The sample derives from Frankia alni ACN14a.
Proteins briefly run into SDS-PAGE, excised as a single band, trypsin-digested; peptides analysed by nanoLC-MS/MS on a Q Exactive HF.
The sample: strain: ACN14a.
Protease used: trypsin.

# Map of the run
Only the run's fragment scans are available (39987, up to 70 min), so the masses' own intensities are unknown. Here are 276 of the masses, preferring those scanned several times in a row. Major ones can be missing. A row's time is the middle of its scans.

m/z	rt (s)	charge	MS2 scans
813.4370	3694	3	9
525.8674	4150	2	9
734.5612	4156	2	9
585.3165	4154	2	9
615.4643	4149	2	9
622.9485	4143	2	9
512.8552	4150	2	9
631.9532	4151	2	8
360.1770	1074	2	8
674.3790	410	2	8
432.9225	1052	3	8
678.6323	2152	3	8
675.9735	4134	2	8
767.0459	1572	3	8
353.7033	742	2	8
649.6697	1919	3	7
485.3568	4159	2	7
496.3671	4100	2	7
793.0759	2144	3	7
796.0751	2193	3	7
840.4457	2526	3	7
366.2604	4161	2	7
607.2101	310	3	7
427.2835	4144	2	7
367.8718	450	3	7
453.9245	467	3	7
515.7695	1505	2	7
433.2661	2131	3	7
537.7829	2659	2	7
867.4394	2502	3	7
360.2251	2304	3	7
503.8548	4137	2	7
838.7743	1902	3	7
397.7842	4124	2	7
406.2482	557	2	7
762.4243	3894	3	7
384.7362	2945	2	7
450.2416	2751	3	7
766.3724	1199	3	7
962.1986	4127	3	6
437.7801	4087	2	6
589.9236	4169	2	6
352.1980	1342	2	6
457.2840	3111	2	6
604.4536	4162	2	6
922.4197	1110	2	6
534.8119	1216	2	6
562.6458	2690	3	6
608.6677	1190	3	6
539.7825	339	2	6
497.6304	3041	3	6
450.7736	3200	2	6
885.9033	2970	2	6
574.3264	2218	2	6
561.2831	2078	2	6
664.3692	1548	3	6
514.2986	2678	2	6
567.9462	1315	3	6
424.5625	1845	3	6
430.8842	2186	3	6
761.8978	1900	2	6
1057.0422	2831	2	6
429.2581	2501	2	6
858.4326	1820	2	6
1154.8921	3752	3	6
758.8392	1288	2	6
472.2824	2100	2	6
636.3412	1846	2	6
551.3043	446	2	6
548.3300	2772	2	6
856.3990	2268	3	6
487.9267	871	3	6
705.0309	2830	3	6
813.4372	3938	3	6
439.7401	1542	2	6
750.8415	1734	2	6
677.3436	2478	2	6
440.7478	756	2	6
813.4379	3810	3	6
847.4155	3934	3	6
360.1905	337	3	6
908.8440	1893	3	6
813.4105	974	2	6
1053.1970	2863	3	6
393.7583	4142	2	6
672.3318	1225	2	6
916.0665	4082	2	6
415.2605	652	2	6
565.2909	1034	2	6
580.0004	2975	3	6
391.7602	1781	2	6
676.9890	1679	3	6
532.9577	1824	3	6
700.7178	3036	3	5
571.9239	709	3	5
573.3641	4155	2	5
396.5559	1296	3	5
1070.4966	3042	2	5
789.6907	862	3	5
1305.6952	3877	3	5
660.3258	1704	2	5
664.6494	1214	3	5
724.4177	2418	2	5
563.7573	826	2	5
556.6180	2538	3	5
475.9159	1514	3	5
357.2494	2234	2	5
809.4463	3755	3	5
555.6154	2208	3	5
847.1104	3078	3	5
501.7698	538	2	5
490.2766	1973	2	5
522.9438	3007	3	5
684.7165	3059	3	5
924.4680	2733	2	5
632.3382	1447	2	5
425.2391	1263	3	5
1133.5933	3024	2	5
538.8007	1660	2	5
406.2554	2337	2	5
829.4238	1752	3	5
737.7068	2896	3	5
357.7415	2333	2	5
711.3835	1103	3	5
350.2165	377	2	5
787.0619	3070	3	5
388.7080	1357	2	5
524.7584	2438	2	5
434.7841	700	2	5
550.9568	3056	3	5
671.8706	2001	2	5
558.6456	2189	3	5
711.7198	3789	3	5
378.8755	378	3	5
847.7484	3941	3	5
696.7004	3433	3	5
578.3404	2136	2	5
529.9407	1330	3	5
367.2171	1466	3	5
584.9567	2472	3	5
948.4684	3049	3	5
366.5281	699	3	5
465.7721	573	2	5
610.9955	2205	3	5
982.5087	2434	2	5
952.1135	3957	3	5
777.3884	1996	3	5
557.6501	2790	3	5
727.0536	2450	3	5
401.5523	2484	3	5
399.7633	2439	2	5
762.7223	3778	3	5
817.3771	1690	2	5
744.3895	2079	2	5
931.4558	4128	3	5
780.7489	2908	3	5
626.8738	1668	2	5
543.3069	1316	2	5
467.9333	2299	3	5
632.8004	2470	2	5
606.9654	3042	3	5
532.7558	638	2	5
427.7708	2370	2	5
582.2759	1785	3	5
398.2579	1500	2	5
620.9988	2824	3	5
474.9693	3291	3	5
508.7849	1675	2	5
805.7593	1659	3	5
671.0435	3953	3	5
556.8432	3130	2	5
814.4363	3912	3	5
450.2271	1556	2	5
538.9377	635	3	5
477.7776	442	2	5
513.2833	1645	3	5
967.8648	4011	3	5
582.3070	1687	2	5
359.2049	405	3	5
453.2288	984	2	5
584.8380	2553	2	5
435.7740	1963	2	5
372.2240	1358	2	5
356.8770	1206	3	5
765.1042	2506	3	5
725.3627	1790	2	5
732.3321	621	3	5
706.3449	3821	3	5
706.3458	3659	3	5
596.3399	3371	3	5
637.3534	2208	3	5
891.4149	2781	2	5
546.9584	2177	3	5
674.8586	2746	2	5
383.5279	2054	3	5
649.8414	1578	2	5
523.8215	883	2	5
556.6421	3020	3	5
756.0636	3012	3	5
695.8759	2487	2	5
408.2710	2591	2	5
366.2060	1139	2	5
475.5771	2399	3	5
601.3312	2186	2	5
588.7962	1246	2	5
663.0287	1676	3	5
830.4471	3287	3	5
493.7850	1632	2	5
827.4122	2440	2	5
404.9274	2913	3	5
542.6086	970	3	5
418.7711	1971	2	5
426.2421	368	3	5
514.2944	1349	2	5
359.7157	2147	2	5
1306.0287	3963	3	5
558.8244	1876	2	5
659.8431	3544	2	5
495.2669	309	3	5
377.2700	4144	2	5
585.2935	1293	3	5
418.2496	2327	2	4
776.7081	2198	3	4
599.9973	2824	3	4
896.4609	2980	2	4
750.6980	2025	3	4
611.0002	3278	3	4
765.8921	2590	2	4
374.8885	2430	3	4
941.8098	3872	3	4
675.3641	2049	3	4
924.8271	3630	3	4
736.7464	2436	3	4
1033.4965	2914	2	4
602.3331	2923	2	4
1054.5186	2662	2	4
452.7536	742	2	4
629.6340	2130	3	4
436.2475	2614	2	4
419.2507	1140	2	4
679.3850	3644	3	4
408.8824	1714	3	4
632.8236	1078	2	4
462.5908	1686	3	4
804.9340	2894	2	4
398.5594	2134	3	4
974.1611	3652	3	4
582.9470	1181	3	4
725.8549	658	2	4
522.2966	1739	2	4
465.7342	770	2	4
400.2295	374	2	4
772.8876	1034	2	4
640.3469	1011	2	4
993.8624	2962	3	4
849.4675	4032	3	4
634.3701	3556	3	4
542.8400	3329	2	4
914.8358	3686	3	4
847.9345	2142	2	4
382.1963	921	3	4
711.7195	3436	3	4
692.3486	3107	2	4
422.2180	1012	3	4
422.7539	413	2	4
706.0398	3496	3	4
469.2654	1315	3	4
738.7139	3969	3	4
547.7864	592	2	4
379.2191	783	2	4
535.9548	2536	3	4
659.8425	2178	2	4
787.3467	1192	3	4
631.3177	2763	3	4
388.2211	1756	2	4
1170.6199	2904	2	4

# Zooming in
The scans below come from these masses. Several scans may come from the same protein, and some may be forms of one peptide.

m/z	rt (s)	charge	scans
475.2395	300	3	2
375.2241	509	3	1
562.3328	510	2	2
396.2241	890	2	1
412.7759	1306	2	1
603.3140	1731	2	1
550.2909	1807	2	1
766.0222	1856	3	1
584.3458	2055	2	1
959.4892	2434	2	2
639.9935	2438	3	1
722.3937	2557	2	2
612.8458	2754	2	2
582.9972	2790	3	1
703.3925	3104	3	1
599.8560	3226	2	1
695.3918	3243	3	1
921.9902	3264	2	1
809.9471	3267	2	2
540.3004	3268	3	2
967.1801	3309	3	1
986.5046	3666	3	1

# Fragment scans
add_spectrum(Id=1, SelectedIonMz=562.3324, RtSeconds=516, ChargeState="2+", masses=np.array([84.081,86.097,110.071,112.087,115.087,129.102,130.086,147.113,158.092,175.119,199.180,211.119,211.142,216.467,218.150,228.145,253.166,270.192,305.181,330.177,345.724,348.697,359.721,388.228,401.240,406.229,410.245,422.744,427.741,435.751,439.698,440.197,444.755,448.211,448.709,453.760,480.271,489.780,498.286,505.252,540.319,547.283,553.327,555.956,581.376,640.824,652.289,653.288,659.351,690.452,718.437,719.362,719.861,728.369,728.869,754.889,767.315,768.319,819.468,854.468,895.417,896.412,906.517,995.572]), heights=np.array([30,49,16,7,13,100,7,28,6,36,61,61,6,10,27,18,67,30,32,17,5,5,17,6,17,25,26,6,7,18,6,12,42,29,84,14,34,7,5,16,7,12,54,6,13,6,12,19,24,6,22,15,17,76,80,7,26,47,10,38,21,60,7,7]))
Assigned peaks: 147.113 y1+, 218.150 y2+, 305.181 y3+, 406.229 y4+, 854.468 y8+, 427.741 y8++, 270.192 b2+, 581.376 b5+, 718.437 b6+, 359.721 b6++, 410.245 b7++, 906.517 b8+, 453.760 b8++, 129.102 y1-H2O+, 130.086 y1-NH3+, 253.166 b2-NH3+, 401.240 b7-H2O++, 444.755 b8-H2O++, 480.271 b9-H2O++, 553.327 precursor-H2O++, 84.081 K-NH3 immonium, 86.097 L/I immonium, 110.071 H immonium, 112.087 R-NH3 immonium
Peptide: LRPITHTSAK - 0.99
Source protein: Glucose-1-phosphate thymidylyltransferase (dTDP-glucose synthase) (dTDP-glucose pyrophosphorylase) (Sugar-nucleotidylation enzyme) (FRAAL1228, Q0RRD1)

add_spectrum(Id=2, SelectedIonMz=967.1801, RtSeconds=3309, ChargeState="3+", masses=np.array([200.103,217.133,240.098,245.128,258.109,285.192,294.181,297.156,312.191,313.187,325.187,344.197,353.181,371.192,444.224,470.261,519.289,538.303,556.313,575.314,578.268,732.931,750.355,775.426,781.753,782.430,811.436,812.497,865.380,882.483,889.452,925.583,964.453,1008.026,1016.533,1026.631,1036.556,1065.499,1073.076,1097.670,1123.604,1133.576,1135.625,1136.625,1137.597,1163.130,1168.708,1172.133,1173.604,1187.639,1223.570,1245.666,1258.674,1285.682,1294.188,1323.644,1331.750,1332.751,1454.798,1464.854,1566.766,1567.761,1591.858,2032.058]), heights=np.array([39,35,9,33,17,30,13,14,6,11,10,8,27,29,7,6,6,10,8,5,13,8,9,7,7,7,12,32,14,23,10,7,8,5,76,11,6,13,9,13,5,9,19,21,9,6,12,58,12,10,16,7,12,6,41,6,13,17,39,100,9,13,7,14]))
Assigned peaks: 575.314 y5+, 775.426 y7+, 1187.639 y12+, 1258.674 y13+, 1454.798 y15+, 1591.858 y16+, 2032.058 y21+, 1016.533 y21++, 1073.076 y22++, 1123.604 y23++, 1172.133 y24++, 1245.666 y25++, 1294.188 y26++, 200.103 b3+, 313.187 b4+, 1163.130 b25++, 444.224 y4-H2O+, 1008.026 y21-NH3++, 1285.682 y26-NH3++, 285.192 a4+, 294.181 internal-PTL-H2O, 312.191 internal-PTL, 325.187 internal-LPGG, 556.313 internal-PFPTL, 578.268 internal-PGGTQH
Peptide: AGAIPFPTLPGGTQHPVAGGNALTVLATDR - 0.90
Source protein: Sugar transporter sugar binding protein (FRAAL0960, Q0RS39)

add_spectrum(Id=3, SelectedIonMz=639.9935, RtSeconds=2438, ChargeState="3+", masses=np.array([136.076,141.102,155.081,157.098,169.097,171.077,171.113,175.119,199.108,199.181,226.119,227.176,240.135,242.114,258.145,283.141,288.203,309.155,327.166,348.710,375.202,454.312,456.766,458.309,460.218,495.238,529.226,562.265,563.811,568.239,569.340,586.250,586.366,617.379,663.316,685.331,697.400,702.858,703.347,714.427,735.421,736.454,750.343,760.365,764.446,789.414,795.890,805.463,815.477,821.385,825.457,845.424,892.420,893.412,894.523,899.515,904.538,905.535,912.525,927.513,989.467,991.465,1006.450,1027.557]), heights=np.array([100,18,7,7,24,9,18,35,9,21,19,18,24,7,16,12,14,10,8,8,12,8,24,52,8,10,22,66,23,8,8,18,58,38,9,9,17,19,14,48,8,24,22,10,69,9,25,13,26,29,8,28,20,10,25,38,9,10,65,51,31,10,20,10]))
Assigned peaks: 175.119 y1+, 288.203 y2+, 458.309 y4+, 586.366 y5+, 714.427 y6+, 815.477 y7+, 912.525 y8+, 456.766 y8++, 1027.557 y9+, 157.098 b2+, 258.145 b3+, 703.347 b7+, 1006.450 b10+, 569.340 y5-NH3+, 697.400 y6-NH3+, 894.523 y8-H2O+, 240.135 b3-H2O+, 460.218 b5-H2O+, 685.331 b7-H2O+, 155.081 internal-GP, 171.113 internal-GL, 199.108 internal-PT, 199.181 internal-LL-CO, 226.119 internal-PQ, 227.176 internal-LL, 283.141 internal-GPQ, 309.155 internal-PTQ-H2O, 327.166 internal-PTQ, 529.226 internal-PQSTD, 136.076 Y immonium
Peptide: VGTYGPQSTDPTQQGLLR - 0.99
Source protein: Sugar transporter sugar binding protein (FRAAL0960, Q0RS39)
Probably co-isolated: RVVVYFYPAASTPGC[Carbamidomethyl]TK (3+, m/z 639.33): 454.312 b4+, 562.265 y5+, 617.379 b5+, 663.316 y6+, 750.343 y7+, 764.446 b6+, 821.385 y8+, 892.420 y9+, 927.513 b7+, 989.467 y10+

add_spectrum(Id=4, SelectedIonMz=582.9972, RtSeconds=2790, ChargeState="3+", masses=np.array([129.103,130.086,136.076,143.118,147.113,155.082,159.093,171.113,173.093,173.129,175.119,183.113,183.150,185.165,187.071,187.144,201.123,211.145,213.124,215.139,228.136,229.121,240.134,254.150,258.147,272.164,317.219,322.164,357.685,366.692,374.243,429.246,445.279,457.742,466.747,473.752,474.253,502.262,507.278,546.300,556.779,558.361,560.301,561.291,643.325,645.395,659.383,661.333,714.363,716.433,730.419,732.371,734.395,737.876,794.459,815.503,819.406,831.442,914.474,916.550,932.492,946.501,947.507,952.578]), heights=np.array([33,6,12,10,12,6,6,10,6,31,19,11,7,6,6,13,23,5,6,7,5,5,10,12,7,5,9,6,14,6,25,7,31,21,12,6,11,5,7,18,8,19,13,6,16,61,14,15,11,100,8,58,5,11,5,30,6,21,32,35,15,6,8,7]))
Assigned peaks: 147.113 y1+, 317.219 y3+, 374.243 y4+, 445.279 y5+, 558.361 y6+, 645.395 y7+, 716.433 y8+, 815.503 y9+, 916.550 y10+, 429.246 b4+, 661.333 b6+, 732.371 b7+, 366.692 b7++, 831.442 b8+, 932.492 b9+, 466.747 b9++, 129.103 y1-H2O+, 130.086 y1-NH3+, 240.134 b2-NH3+, 643.325 b6-H2O+, 322.164 b6-H2O++, 714.363 b7-H2O+, 357.685 b7-H2O++, 914.474 b9-H2O+, 457.742 b9-H2O++, 507.278 b10-H2O++, 143.118 internal-AV-CO, 155.082 internal-TA-H2O, 171.113 internal-AV, 173.093 internal-TA, 173.129 internal-VT-CO, 183.113 internal-VT-H2O, 201.123 internal-VT, 228.136 internal-GGL, 254.150 internal-TAV-H2O, 258.147 internal-VAS, 272.164 internal-TAV
Peptide: KQTAMTAVTVASLAGGLK - 0.99
Source protein: Sugar transporter sugar binding protein (FRAAL0960, Q0RS39)

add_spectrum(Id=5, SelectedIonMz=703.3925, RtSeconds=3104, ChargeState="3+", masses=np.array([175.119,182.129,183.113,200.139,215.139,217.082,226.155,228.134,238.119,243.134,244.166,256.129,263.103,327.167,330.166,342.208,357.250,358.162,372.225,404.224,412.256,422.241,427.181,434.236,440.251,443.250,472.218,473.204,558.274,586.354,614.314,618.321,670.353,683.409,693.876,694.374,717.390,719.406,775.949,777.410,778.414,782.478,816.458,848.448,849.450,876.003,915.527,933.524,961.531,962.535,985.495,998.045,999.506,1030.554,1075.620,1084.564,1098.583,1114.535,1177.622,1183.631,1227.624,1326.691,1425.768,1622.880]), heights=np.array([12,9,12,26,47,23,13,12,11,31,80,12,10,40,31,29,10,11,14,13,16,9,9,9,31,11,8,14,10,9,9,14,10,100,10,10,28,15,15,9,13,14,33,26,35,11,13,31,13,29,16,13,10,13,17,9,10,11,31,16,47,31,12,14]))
Assigned peaks: 244.166 y2+, 357.250 y3+, 586.354 y6+, 683.409 y7+, 342.208 y7++, 782.478 y8+, 719.406 y14++, 775.949 y15++, 876.003 y17++, 933.524 y18++, 998.045 y19++, 243.134 b2+, 358.162 b3+, 558.274 b5+, 999.506 b9+, 1098.583 b10+, 1227.624 b11+, 614.314 b11++, 1326.691 b12+, 1425.768 b13+, 226.155 y2-H2O+, 427.181 b4-H2O+, 434.236 b8-NH3++, 215.139 a2+, 330.166 a3+, 238.119 internal-PSA-H2O, 256.129 internal-PSA, 327.167 internal-PSAA, 440.251 internal-PSAAL
Peptide: IEDSLIGRDVEVVPSAALPK - 0.99
Source protein: Glucose-1-phosphate thymidylyltransferase (dTDP-glucose synthase) (dTDP-glucose pyrophosphorylase) (Sugar-nucleotidylation enzyme) (FRAAL1228, Q0RRD1)

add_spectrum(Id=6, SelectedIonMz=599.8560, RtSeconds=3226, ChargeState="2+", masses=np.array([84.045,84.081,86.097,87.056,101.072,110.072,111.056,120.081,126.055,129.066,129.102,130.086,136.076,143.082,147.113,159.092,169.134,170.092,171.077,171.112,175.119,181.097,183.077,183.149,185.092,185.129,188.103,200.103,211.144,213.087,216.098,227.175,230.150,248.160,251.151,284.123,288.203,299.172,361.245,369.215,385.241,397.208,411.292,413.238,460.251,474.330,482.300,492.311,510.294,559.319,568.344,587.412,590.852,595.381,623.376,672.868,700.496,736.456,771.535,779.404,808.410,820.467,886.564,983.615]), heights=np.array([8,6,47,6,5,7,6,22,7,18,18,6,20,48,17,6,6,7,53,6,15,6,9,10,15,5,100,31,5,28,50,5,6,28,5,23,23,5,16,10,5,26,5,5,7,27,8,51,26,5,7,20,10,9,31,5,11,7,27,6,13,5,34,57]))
Assigned peaks: 147.113 y1+, 248.160 y2+, 361.245 y3+, 474.330 y4+, 587.412 y5+, 700.496 y6+, 771.535 y7+, 886.564 y8+, 983.615 y9+, 492.311 y9++, 216.098 b2+, 129.102 y1-H2O+, 130.086 y1-NH3+, 230.150 y2-H2O+, 87.056 a1+, 188.103 a2+, 590.852 precursor-H2O++, 185.092 internal-PD-CO, 185.129 internal-AL, 213.087 internal-PD, 227.175 internal-LI, 284.123 internal-PDA, 397.208 internal-PDAL, 413.238 internal-DALI, 510.294 internal-PDALI, 623.376 internal-PDALIL, 84.081 K-NH3 immonium, 86.097 L/I immonium
Peptide: NTPDALILLTK - 0.99
Source protein: Glucose-1-phosphate thymidylyltransferase (dTDP-glucose synthase) (dTDP-glucose pyrophosphorylase) (Sugar-nucleotidylation enzyme) (FRAAL1228, Q0RRD1)

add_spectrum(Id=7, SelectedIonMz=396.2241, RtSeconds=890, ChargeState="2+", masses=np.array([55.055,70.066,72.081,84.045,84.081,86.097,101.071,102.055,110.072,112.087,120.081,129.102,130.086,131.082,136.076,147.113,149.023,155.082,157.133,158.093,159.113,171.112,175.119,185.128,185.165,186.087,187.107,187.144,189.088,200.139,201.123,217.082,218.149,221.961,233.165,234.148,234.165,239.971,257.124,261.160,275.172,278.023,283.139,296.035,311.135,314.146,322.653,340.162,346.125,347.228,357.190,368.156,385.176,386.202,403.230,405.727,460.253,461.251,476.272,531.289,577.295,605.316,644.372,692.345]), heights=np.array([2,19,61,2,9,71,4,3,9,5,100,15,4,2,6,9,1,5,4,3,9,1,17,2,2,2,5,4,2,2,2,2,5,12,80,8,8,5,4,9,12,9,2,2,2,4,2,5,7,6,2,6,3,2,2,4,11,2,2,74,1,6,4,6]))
Assigned peaks: 147.113 y1+, 218.149 y2+, 275.172 y3+, 403.230 y4+, 460.253 y5+, 531.289 y6+, 644.372 y7+, 261.160 b2+, 129.102 y1-H2O+, 130.086 y1-NH3+, 200.139 y2-H2O+, 201.123 y2-NH3+, 386.202 y4-NH3+, 233.165 a2+, 157.133 internal-IA-CO, 158.093 internal-GQ-CO, 185.128 internal-IA, 186.087 internal-GQ, 257.124 internal-AGQ, 314.146 internal-AGQG, 84.045 Q-NH3 immonium, 84.081 K-NH3 immonium, 86.097 L/I immonium, 101.071 Q immonium, 120.081 F immonium
Peptide: FIAGQGAK - 0.99
Source protein: Sugar transporter sugar binding protein (FRAAL0960, Q0RS39)

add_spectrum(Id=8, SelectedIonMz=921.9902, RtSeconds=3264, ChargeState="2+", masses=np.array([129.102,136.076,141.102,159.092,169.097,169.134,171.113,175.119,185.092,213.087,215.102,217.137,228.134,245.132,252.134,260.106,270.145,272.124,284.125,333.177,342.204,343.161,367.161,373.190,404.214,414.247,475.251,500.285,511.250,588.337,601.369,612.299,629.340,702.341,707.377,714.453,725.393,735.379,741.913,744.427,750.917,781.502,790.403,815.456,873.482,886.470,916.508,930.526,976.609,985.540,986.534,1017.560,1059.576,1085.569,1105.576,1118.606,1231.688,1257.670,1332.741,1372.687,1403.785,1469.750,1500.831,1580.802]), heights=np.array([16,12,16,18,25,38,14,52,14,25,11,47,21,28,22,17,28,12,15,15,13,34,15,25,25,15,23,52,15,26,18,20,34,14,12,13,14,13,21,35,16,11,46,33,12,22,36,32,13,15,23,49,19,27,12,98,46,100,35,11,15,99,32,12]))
Assigned peaks: 333.177 y3+, 404.214 y4+, 475.251 y5+, 588.337 y6+, 744.427 y8+, 815.456 y9+, 916.508 y10+, 1017.560 y11+, 1118.606 y12+, 1231.688 y13+, 1332.741 y14+, 1403.785 y15+, 1500.831 y16+, 750.917 y16++, 886.470 y19++, 228.134 b3+, 343.161 b4+, 511.250 b6+, 612.299 b7+, 129.102 y1-H2O+, 741.913 y16-H2O++, 707.377 b8-H2O+, 141.102 internal-PA-CO, 169.097 internal-PA, 185.092 internal-DP-CO, 213.087 internal-DP, 215.102 internal-VD, 252.134 internal-PAT-H2O, 270.145 internal-PAT, 272.124 internal-GVD, 284.125 internal-DPA
Peptide: AGVDPATLTTTAGVLAAADK - 0.99
Source protein: Sugar transporter sugar binding protein (FRAAL0960, Q0RS39)

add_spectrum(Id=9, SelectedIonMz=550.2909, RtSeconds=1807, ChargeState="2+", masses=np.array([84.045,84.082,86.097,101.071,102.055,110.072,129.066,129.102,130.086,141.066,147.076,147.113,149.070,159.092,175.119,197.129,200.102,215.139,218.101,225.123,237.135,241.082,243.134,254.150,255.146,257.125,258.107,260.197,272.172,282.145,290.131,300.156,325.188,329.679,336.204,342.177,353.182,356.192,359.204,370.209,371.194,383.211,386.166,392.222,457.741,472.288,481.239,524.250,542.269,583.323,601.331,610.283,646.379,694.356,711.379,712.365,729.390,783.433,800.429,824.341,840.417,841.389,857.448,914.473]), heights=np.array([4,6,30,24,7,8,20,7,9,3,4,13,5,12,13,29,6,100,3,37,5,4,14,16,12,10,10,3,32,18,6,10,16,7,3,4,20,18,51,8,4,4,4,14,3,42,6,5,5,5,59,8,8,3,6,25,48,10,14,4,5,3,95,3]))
Assigned peaks: 175.119 y1+, 272.172 y2+, 359.204 y3+, 472.288 y4+, 601.331 y5+, 729.390 y6+, 800.429 y7+, 857.448 y8+, 243.134 b2+, 300.156 b3+, 371.194 b4+, 255.146 y2-NH3+, 342.177 y3-NH3+, 583.323 y5-H2O+, 711.379 y6-H2O+, 712.365 y6-NH3+, 356.192 y6-H2O++, 840.417 y8-NH3+, 225.123 b2-H2O+, 282.145 b3-H2O+, 353.182 b4-H2O+, 481.239 b5-H2O+, 610.283 b6-H2O+, 102.055 a1+, 215.139 a2+, 129.066 internal-GA, 200.102 internal-AQ, 257.125 internal-GAQ, 258.107 internal-QE, 370.209 internal-LGAQ, 386.166 internal-GAQE, 84.045 E-H2O immonium, 86.097 L/I immonium, 101.071 Q immonium
Peptide: ELGAQELSPR - 0.99
Source protein: Sugar transporter sugar binding protein (FRAAL0960, Q0RS39)

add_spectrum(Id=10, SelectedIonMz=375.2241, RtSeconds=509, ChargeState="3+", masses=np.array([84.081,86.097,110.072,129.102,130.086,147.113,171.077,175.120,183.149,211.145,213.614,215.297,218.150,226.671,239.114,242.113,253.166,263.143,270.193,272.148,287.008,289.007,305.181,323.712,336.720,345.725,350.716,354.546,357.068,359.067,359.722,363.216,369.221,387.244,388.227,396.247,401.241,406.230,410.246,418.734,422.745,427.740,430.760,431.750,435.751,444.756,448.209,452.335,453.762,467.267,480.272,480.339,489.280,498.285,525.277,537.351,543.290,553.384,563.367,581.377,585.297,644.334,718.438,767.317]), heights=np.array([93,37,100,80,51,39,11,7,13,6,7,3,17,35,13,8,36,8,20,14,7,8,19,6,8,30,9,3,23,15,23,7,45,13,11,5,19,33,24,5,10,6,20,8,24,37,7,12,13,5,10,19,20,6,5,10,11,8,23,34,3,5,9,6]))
The same neutral mass as scan 1, at another charge and at about the same time. Recurring here: that scan's b6++, b7++, b8++, y1+, y2+, y3+, y4+ and y8++.
Assigned peaks: 147.113 y1+, 218.150 y2+, 305.181 y3+, 406.230 y4+, 543.290 y5+, 272.148 y5++, 644.334 y6+, 427.740 y8++, 270.193 b2+, 581.377 b5+, 718.438 b6+, 359.722 b6++, 410.246 b7++, 453.762 b8++, 489.280 b9++, 129.102 y1-H2O+, 130.086 y1-NH3+, 525.277 y5-H2O+, 263.143 y5-H2O++, 418.734 y8-H2O++, 253.166 b2-NH3+, 175.120 b3-H2O++, 563.367 b5-H2O+, 350.716 b6-H2O++, 401.241 b7-H2O++, 444.756 b8-H2O++, 480.272 b9-H2O++, 553.384 a5+, 369.221 precursor-H2O+++, 183.149 internal-PI-CO, 211.145 internal-PI, 239.114 internal-TH, 84.081 K-NH3 immonium, 86.097 L/I immonium, 110.072 H immonium
Peptide: LRPITHTSAK - 0.99
Source protein: Glucose-1-phosphate thymidylyltransferase (dTDP-glucose synthase) (dTDP-glucose pyrophosphorylase) (Sugar-nucleotidylation enzyme) (FRAAL1228, Q0RRD1)

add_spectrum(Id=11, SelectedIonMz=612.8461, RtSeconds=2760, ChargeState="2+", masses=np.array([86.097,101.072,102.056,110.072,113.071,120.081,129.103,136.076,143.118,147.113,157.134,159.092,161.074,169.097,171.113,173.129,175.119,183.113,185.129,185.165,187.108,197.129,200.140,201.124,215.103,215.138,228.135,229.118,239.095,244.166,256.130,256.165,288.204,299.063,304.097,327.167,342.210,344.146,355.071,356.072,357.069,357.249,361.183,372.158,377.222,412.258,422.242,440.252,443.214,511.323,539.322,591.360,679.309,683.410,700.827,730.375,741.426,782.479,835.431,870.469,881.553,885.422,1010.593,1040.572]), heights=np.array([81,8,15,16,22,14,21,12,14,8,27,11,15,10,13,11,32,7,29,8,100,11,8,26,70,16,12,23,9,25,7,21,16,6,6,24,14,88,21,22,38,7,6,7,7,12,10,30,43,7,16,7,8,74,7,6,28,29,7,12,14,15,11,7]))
Relative to scan 5, the neutral mass is about 883.48 Da lighter. Shared peaks include scan 5's y2+, y3+, y7+, y7++ and y8+. Shifted by that mass: scan 5's b10+ to 215.103 (b2+ here), b11+ to 344.146 (b3+ here), b12+ to 443.214 (b4+ here).
Assigned peaks: 147.113 y1+, 244.166 y2+, 357.249 y3+, 683.410 y7+, 342.210 y7++, 782.479 y8+, 881.553 y9+, 1010.593 y10+, 215.103 b2+, 344.146 b3+, 443.214 b4+, 129.103 y1-H2O+, 187.108 a2+, 157.134 internal-AL-CO, 185.129 internal-AL, 197.129 internal-VP, 201.124 internal-VE-CO, 229.118 internal-VE, 256.130 internal-PSA, 256.165 internal-AAL, 327.167 internal-PSAA, 440.252 internal-PSAAL, 86.097 L/I immonium, 102.056 E immonium
Peptide: DVEVVPSAALPK - 0.99
Source protein: Glucose-1-phosphate thymidylyltransferase (dTDP-glucose synthase) (dTDP-glucose pyrophosphorylase) (Sugar-nucleotidylation enzyme) (FRAAL1228, Q0RRD1)

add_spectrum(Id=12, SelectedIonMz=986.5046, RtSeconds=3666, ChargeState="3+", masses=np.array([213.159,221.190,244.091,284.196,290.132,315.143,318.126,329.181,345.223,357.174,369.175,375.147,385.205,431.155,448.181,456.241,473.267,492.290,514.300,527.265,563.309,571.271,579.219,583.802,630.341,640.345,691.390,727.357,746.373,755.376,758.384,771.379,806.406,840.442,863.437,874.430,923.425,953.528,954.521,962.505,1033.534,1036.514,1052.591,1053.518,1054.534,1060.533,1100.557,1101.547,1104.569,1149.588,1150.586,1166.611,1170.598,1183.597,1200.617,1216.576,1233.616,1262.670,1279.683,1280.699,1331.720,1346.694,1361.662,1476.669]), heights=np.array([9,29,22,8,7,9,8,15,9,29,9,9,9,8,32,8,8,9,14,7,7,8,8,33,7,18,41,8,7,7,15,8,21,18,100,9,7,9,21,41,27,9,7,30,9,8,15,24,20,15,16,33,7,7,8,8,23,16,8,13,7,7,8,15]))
Assigned peaks: 345.223 y3+, 492.290 y4+, 691.390 y7+, 806.406 y8+, 863.437 y9+, 962.505 y10+, 1033.534 y11+, 1104.569 y12+, 1233.616 y13+, 1346.694 y14+, 244.091 b3+, 357.174 b4+, 456.241 b5+, 571.271 b6+, 727.357 b8+, 840.442 b9+, 953.528 b10+, 1052.591 b11+, 1216.576 y13-NH3+, 329.181 a4+, 213.159 internal-IV, 284.196 internal-GII, 385.205 internal-GIVD
Peptide: DAGIVDVGIIVGETAAEIEAAVGDGAAFGIR with an M+1 precursor - 0.90
Source protein: Glucose-1-phosphate thymidylyltransferase (dTDP-glucose synthase) (dTDP-glucose pyrophosphorylase) (Sugar-nucleotidylation enzyme) (FRAAL1228, Q0RRD1)

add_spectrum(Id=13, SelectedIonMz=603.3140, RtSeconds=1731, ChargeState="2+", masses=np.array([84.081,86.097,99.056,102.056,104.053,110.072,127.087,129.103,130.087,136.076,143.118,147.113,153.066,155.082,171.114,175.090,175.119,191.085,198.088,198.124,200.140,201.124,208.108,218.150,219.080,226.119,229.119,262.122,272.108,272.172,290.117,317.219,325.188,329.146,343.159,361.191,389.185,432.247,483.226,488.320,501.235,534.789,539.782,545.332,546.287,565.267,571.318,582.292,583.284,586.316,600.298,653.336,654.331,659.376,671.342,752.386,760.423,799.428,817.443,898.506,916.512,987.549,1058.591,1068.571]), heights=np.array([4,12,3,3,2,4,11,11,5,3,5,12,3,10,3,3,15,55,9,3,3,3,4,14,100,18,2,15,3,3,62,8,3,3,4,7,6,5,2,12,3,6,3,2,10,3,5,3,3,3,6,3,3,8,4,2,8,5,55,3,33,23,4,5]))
Assigned peaks: 147.113 y1+, 218.150 y2+, 317.219 y3+, 432.247 y4+, 546.287 y5+, 659.376 y6+, 760.423 y7+, 817.443 y8+, 916.512 y9+, 987.549 y10+, 1058.591 y11+, 219.080 b2+, 290.117 b3+, 389.185 b4+, 129.103 y1-H2O+, 130.087 y1-NH3+, 200.140 y2-H2O+, 201.124 y2-NH3+, 799.428 y8-H2O+, 898.506 y9-H2O+, 155.082 b2-CH4SO+, 226.119 b3-CH4SO+, 272.108 b3-H2O+, 325.188 b4-CH4SO+, 191.085 a2+, 262.122 a3+, 361.191 a4+, 571.318 precursor-CH4SO++, 143.118 internal-AV-CO, 171.114 internal-AV, 329.146 internal-NDV, 343.159 internal-LND, 84.081 K-NH3 immonium, 86.097 L/I immonium, 104.053 M immonium
Peptide: M[Oxidation]AAVGTLNDVAK - 0.99
Source protein: Sugar transporter sugar binding protein (FRAAL0960, Q0RS39)

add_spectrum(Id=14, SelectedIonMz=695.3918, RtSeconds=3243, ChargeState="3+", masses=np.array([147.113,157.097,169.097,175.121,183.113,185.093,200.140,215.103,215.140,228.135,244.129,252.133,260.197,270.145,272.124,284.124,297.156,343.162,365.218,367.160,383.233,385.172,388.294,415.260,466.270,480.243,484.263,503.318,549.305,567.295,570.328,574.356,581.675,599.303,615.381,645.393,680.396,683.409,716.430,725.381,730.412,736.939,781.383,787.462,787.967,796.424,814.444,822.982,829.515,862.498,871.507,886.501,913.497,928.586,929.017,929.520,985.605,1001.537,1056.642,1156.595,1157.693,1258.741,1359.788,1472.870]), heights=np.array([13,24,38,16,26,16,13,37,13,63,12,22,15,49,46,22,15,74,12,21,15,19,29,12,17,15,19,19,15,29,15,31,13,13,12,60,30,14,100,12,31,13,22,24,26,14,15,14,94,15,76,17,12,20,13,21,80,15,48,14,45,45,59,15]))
Relative to scan 8, this peptide measures about 241.19 Da heavier. Shared peaks include scan 8's b3+ and b4+. Moved by the same mass: that scan's y3+ to 574.356 (y5+ here), y4+ to 645.393 (y6+ here), y5+ to 716.430 (y7+ here), y6+ to 829.515 (y8+ here), y8+ to 985.605 (y10+ here).
Assigned peaks: 147.113 y1+, 260.197 y2+, 388.294 y3+, 503.318 y4+, 574.356 y5+, 645.393 y6+, 716.430 y7+, 829.515 y8+, 415.260 y8++, 928.586 y9+, 985.605 y10+, 1056.642 y11+, 1157.693 y12+, 1258.741 y13+, 1359.788 y14+, 680.396 y14++, 1472.870 y15+, 736.939 y15++, 787.462 y16++, 822.982 y17++, 871.507 y18++, 929.017 y19++, 228.135 b3+, 343.162 b4+, 725.381 b8+, 1156.595 b13+, 862.498 y18-H2O++, 200.140 a3+, 157.097 internal-GV, 169.097 internal-PA, 215.103 internal-VD, 215.140 internal-TL, 244.129 internal-DK, 252.133 internal-PAT-H2O, 270.145 internal-PAT, 272.124 internal-GVD, 284.124 internal-DPA, 385.172 internal-DPAT, 787.967 y16++ isotope, 929.520 y19++ isotope
Peptide: AGVDPATLTTTAGVLAAADKIK - 0.99
Source protein: Sugar transporter sugar binding protein (FRAAL0960, Q0RS39)

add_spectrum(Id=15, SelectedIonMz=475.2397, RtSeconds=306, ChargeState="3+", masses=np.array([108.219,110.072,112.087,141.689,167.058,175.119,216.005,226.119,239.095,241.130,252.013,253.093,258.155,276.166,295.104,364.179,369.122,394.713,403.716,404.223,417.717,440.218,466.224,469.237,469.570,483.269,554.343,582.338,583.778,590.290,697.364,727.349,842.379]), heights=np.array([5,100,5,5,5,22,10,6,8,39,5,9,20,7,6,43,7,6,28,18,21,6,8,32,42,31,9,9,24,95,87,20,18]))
Assigned peaks: 175.119 y1+, 276.166 y2+, 404.223 y3+, 590.290 y5+, 727.349 y6+, 364.179 y6++, 842.379 y7+, 583.778 y10++, 258.155 b2+, 483.269 b4+, 582.338 b5+, 697.364 b6+, 417.717 b7++, 241.130 b2-NH3+, 466.224 b8-H2O++, 554.343 a5+, 469.237 precursor-H2O+++, 469.570 precursor-NH3+++, 226.119 internal-PQ, 253.093 internal-DH, 110.072 H immonium, 112.087 R-NH3 immonium
Peptide: TRPQVDHDAQTR - 0.99
Source protein: non-specific serine/threonine protein kinase (FRAAL1191, Q0RRG6)

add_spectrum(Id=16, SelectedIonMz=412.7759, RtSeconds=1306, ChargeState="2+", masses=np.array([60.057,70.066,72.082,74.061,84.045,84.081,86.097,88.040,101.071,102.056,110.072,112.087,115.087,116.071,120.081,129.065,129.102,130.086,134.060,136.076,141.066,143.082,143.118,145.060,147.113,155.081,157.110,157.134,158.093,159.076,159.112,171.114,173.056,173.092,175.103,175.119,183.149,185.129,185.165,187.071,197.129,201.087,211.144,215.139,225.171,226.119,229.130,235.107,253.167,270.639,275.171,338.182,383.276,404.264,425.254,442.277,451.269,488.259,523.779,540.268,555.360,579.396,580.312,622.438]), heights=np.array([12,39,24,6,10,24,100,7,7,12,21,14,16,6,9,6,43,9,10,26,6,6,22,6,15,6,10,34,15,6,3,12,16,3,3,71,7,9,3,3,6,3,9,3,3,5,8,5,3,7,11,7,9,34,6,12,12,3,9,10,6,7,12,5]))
Assigned peaks: 175.119 y1+, 442.277 y4+, 555.360 y5+, 383.276 b3+, 579.396 b5+, 158.093 y1-NH3+, 229.130 y2-NH3+, 425.254 y4-NH3+, 253.167 b2-NH3+, 404.264 precursor-NH3++, 70.066 P immonium, 72.082 V immonium, 86.097 L/I immonium, 112.087 R-NH3 immonium
Peptide: RLIPVAR - 0.99
Source protein: non-specific serine/threonine protein kinase (FRAAL1191, Q0RRG6)

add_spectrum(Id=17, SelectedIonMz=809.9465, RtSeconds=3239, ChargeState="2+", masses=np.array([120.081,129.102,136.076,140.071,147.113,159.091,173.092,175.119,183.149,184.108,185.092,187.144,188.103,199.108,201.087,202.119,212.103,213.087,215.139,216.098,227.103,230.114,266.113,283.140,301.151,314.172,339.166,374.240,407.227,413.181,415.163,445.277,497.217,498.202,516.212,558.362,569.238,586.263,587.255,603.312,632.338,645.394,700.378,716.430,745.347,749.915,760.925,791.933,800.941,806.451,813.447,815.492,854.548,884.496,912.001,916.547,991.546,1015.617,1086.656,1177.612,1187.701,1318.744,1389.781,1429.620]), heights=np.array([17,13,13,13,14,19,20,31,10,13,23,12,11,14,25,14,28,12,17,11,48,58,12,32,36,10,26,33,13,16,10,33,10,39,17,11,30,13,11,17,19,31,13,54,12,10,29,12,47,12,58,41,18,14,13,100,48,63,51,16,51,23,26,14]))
Against scan 4, this peptide measures about 128.09 Da lighter. Recurring here: that scan's y1+, y4+, y5+, y6+, y7+, y8+, y9+ and y10+. Shifted by that mass: scan 4's b4+ to 301.151 (b3+ here).
Assigned peaks: 147.113 y1+, 374.240 y4+, 445.277 y5+, 558.362 y6+, 645.394 y7+, 716.430 y8+, 815.492 y9+, 916.547 y10+, 1015.617 y11+, 1086.656 y12+, 1187.701 y13+, 1318.744 y14+, 1389.781 y15+, 230.114 b2+, 301.151 b3+, 129.102 y1-H2O+, 212.103 b2-H2O+, 213.087 b2-NH3+, 283.140 b3-H2O+, 415.163 b4-NH3+, 516.212 b5-NH3+, 586.263 b6-H2O+, 587.255 b6-NH3+, 202.119 a2+, 800.941 precursor-H2O++, 173.092 internal-TA
Peptide: QTAMTAVTVASLAGGLK - 0.99
Source protein: Sugar transporter sugar binding protein (FRAAL0960, Q0RS39)

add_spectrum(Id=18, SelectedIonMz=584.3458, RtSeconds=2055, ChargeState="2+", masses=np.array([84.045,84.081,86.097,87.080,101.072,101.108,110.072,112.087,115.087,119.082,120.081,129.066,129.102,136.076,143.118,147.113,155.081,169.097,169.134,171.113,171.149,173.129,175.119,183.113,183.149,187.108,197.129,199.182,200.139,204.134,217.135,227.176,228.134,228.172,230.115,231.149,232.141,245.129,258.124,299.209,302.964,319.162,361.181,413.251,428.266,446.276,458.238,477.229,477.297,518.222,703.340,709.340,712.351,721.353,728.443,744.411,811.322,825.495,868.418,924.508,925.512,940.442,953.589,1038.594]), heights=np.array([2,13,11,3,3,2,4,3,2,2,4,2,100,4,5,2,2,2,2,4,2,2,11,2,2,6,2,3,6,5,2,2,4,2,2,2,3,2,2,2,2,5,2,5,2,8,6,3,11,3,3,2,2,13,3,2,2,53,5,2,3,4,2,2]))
Assigned peaks: 175.119 y1+, 232.141 y2+, 728.443 y7+, 825.495 y8+, 413.251 y8++, 953.589 y9+, 477.297 y9++, 187.108 a2+, 84.081 K-NH3 immonium, 86.097 L/I immonium, 101.108 K immonium, 112.087 R-NH3 immonium
Peptide: DVKPGNVLLGR - 0.99
Source protein: non-specific serine/threonine protein kinase (FRAAL1191, Q0RRG6)

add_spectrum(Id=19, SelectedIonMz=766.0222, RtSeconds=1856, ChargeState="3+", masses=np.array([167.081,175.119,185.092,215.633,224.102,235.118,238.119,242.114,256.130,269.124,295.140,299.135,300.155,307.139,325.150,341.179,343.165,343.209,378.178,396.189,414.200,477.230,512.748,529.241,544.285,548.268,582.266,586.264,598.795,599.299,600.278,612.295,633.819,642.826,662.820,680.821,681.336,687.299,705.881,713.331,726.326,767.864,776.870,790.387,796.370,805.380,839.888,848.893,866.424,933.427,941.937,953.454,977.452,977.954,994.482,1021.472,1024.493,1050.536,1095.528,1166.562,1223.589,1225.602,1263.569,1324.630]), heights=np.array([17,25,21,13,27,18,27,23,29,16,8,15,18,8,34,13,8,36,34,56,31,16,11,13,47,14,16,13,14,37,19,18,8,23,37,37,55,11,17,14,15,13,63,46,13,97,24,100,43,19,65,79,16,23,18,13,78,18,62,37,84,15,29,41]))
Assigned peaks: 175.119 y1+, 544.285 y6+, 681.336 y7+, 341.179 y7++, 866.424 y9+, 953.454 y10+, 477.230 y10++, 1024.493 y11+, 512.748 y11++, 1095.528 y12+, 548.268 y12++, 1166.562 y13+, 1223.589 y14+, 612.295 y14++, 1324.630 y15+, 662.820 y15++, 776.870 y17++, 805.380 y18++, 848.893 y19++, 941.937 y20++, 977.452 y21++, 713.331 y23+++, 256.130 b3+, 343.165 b4+, 414.200 b5+, 600.278 b6+, 767.864 y17-H2O++, 796.370 y18-H2O++, 839.888 y19-H2O++, 933.427 y20-NH3++, 238.119 b3-H2O+, 325.150 b4-H2O+, 396.189 b5-H2O+, 582.266 b6-H2O+, 726.326 b8-H2O+, 167.081 internal-PS-H2O, 185.092 internal-PS, 224.102 internal-GPS-H2O, 242.114 internal-GPS, 529.241 internal-PSAWS, 586.264 internal-PSAWSG, 977.954 y21++ isotope
Peptide: TGPSAWSGPMTGAAASGQHGGTGPR - 0.99
Source protein: non-specific serine/threonine protein kinase (FRAAL1191, Q0RRG6)

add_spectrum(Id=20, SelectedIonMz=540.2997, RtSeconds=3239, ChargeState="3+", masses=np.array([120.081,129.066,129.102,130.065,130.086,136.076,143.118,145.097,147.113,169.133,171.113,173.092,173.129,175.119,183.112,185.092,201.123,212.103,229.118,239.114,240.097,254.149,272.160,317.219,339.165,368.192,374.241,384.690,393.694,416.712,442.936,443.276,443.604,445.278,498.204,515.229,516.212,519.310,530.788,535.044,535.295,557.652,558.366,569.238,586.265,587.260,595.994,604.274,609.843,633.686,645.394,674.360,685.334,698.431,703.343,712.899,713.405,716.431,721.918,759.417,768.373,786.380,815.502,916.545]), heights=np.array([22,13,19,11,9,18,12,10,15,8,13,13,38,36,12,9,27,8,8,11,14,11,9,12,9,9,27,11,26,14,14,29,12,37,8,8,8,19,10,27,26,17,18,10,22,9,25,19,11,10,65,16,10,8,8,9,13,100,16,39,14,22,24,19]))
Same neutral mass as scan 17, in a different charge state and at about the same time. The peaks in common include that scan's y1+, y4+, y5+, y6+, y7+, y8+, y9+ and y10+.
Assigned peaks: 147.113 y1+, 317.219 y3+, 374.241 y4+, 445.278 y5+, 558.366 y6+, 645.394 y7+, 716.431 y8+, 815.502 y9+, 916.545 y10+, 604.274 b6+, 703.343 b7+, 129.102 y1-H2O+, 130.086 y1-NH3+, 698.431 y8-H2O+, 212.103 b2-H2O+, 515.229 b5-H2O+, 516.212 b5-NH3+, 586.265 b6-H2O+, 685.334 b7-H2O+, 786.380 b8-H2O+, 254.149 internal-TAV-H2O, 272.160 internal-TAV
Peptide: QTAMTAVTVASLAGGLK - 0.99
Source protein: Sugar transporter sugar binding protein (FRAAL0960, Q0RS39)

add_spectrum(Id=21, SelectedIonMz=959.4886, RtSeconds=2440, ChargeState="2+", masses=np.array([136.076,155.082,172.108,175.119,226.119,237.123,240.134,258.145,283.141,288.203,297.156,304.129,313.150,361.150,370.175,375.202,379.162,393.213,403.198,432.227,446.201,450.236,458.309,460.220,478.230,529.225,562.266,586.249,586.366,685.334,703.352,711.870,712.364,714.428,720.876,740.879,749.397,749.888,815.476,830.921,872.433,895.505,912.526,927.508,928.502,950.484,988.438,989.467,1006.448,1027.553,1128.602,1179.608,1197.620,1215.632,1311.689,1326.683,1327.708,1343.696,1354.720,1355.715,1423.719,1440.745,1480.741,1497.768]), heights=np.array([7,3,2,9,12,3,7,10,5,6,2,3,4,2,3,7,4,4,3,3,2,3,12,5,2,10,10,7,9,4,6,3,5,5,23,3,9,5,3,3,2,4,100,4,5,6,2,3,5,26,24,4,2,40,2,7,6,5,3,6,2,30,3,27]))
The same neutral mass as scan 3, in a different charge state and at about the same time. Shared peaks include that scan's y1+, y2+, y4+, y5+, y6+, y7+, y8+ and y9+.
Assigned peaks: 175.119 y1+, 288.203 y2+, 458.309 y4+, 586.366 y5+, 714.428 y6+, 815.476 y7+, 912.526 y8+, 1027.553 y9+, 1128.602 y10+, 1215.632 y11+, 1343.696 y12+, 1440.745 y13+, 720.876 y13++, 1497.768 y14+, 830.921 y15++, 258.145 b3+, 478.230 b5+, 1006.448 b10+, 895.505 y8-NH3+, 1197.620 y11-H2O+, 1423.719 y13-NH3+, 711.870 y13-H2O++, 712.364 y13-NH3++, 1480.741 y14-NH3+, 740.879 y14-NH3++, 872.433 y16-H2O++, 240.134 b3-H2O+, 403.198 b4-H2O+, 460.220 b5-H2O+, 685.334 b7-H2O+, 988.438 b10-H2O+, 450.236 a5+, 950.484 precursor-H2O++, 155.082 internal-GP, 226.119 internal-PQ, 283.141 internal-GPQ, 313.150 internal-PQS, 370.175 internal-GPQS, 379.162 internal-GTYG, 446.201 internal-YGPQ, 529.225 internal-PQSTD, 136.076 Y immonium
Peptide: VGTYGPQSTDPTQQGLLR - 0.99
Source protein: Sugar transporter sugar binding protein (FRAAL0960, Q0RS39)

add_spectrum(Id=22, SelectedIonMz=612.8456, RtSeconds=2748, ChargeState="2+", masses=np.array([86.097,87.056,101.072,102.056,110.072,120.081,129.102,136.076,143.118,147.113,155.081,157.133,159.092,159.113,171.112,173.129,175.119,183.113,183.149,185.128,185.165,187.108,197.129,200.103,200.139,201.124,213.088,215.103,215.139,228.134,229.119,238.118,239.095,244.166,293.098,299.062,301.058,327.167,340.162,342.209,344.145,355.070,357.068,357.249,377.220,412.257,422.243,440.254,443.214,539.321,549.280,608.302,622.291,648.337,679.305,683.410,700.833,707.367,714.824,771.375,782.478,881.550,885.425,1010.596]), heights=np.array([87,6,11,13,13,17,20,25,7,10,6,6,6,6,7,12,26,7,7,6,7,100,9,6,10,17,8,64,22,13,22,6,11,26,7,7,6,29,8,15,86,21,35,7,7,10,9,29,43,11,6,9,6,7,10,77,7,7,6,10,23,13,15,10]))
Same precursor as scan 11 and at about the same time. The peaks in common include that scan's y1+, y2+, y3+, y7+, y7++, y8+, y9+ and y10+.
Assigned peaks: 147.113 y1+, 244.166 y2+, 357.249 y3+, 683.410 y7+, 342.209 y7++, 782.478 y8+, 881.550 y9+, 1010.596 y10+, 215.103 b2+, 344.145 b3+, 443.214 b4+, 129.102 y1-H2O+, 187.108 a2+, 157.133 internal-AL-CO, 185.128 internal-AL, 197.129 internal-VP, 201.124 internal-VE-CO, 229.119 internal-VE, 327.167 internal-PSAA, 440.254 internal-PSAAL, 86.097 L/I immonium, 102.056 E immonium
Peptide: DVEVVPSAALPK - 0.99
Source protein: Glucose-1-phosphate thymidylyltransferase (dTDP-glucose synthase) (dTDP-glucose pyrophosphorylase) (Sugar-nucleotidylation enzyme) (FRAAL1228, Q0RRD1)

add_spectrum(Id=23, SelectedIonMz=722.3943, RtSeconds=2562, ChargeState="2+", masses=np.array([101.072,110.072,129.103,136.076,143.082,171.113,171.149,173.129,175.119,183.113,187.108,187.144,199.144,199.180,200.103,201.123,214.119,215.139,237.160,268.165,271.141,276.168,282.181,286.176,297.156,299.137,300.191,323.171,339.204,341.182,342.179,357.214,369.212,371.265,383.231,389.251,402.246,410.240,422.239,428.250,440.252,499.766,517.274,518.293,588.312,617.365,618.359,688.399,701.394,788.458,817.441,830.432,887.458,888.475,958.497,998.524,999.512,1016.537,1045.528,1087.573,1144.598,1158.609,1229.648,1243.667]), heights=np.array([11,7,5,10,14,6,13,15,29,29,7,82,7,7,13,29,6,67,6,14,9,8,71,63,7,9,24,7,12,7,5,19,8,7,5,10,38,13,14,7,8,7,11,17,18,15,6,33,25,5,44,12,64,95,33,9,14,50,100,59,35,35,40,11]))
Assigned peaks: 175.119 y1+, 276.168 y2+, 389.251 y3+, 518.293 y4+, 617.365 y5+, 688.399 y6+, 817.441 y7+, 888.475 y8+, 1016.537 y9+, 1087.573 y10+, 1158.609 y11+, 1229.648 y12+, 215.139 b2+, 286.176 b3+, 357.214 b4+, 428.250 b5+, 998.524 y9-H2O+, 999.512 y9-NH3+, 499.766 y9-H2O++, 268.165 b3-H2O+, 339.204 b4-H2O+, 410.240 b5-H2O+, 187.144 a2+, 143.082 internal-AA, 171.113 internal-AV, 200.103 internal-AQ, 214.119 internal-AAA, 271.141 internal-AAQ, 342.179 internal-AAAQ, 101.072 Q immonium
Peptide: TLAAAQAEAVELTR - 0.99
Source protein: Sugar transporter sugar binding protein (FRAAL0960, Q0RS39)

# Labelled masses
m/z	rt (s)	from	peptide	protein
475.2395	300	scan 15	TRPQVDHDAQTR	non-specific serine/threonine protein kinase (Q0RRG6)
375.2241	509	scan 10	LRPITHTSAK	Glucose-1-phosphate thymidylyltransferase (dTDP-glucose synthase) (dTDP-glucose pyrophosphorylase) (Sugar-nucleotidylation enzyme) (Q0RRD1)
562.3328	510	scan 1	LRPITHTSAK	Glucose-1-phosphate thymidylyltransferase (dTDP-glucose synthase) (dTDP-glucose pyrophosphorylase) (Sugar-nucleotidylation enzyme) (Q0RRD1)
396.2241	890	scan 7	FIAGQGAK	Sugar transporter sugar binding protein (Q0RS39)
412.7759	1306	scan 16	RLIPVAR	non-specific serine/threonine protein kinase (Q0RRG6)
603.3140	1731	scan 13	M[Oxidation]AAVGTLNDVAK	Sugar transporter sugar binding protein (Q0RS39)
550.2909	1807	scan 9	ELGAQELSPR	Sugar transporter sugar binding protein (Q0RS39)
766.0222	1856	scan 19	TGPSAWSGPMTGAAASGQHGGTGPR	non-specific serine/threonine protein kinase (Q0RRG6)
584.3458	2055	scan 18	DVKPGNVLLGR	non-specific serine/threonine protein kinase (Q0RRG6)
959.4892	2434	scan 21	VGTYGPQSTDPTQQGLLR	Sugar transporter sugar binding protein (Q0RS39)
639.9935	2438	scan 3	VGTYGPQSTDPTQQGLLR	Sugar transporter sugar binding protein (Q0RS39)
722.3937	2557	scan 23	TLAAAQAEAVELTR	Sugar transporter sugar binding protein (Q0RS39)
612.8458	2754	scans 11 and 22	DVEVVPSAALPK	Glucose-1-phosphate thymidylyltransferase (dTDP-glucose synthase) (dTDP-glucose pyrophosphorylase) (Sugar-nucleotidylation enzyme) (Q0RRD1)
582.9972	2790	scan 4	KQTAMTAVTVASLAGGLK	Sugar transporter sugar binding protein (Q0RS39)
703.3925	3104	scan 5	IEDSLIGRDVEVVPSAALPK	Glucose-1-phosphate thymidylyltransferase (dTDP-glucose synthase) (dTDP-glucose pyrophosphorylase) (Sugar-nucleotidylation enzyme) (Q0RRD1)
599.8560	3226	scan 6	NTPDALILLTK	Glucose-1-phosphate thymidylyltransferase (dTDP-glucose synthase) (dTDP-glucose pyrophosphorylase) (Sugar-nucleotidylation enzyme) (Q0RRD1)
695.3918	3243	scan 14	AGVDPATLTTTAGVLAAADKIK	Sugar transporter sugar binding protein (Q0RS39)
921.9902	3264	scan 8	AGVDPATLTTTAGVLAAADK	Sugar transporter sugar binding protein (Q0RS39)
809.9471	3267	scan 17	QTAMTAVTVASLAGGLK	Sugar transporter sugar binding protein (Q0RS39)
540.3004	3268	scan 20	QTAMTAVTVASLAGGLK	Sugar transporter sugar binding protein (Q0RS39)
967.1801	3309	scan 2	AGAIPFPTLPGGTQHPVAGGNALTVLATDR	Sugar transporter sugar binding protein (Q0RS39)
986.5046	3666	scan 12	DAGIVDVGIIVGETAAEIEAAVGDGAAFGIR with an M+1 precursor	Glucose-1-phosphate thymidylyltransferase (dTDP-glucose synthase) (dTDP-glucose pyrophosphorylase) (Sugar-nucleotidylation enzyme) (Q0RRD1)

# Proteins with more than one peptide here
- Scans 1, 5, 6, 10, 11, 12 and 22: 5 peptides of Glucose-1-phosphate thymidylyltransferase (dTDP-glucose synthase) (dTDP-glucose pyrophosphorylase) (Sugar-nucleotidylation enzyme) (FRAAL1228, Q0RRD1). These scans cover residues 36-45, 65-95, 146-156 and 342-361 of its 380 residues.
- Scans 2, 3, 4, 7, 8, 9, 13, 14, 17, 20, 21 and 23: 10 peptides of Sugar transporter sugar binding protein (FRAAL0960, Q0RS39). These scans cover residues 69-80, 137-146, 188-209, 266-283, 288-313, 317-346 and 439-452 of its 452 residues.
- Scans 15, 16, 18 and 19: 4 peptides of non-specific serine/threonine protein kinase (FRAAL1191, Q0RRG6). These scans cover residues 151-161, 277-283, 342-366 and 430-441 of its 674 residues.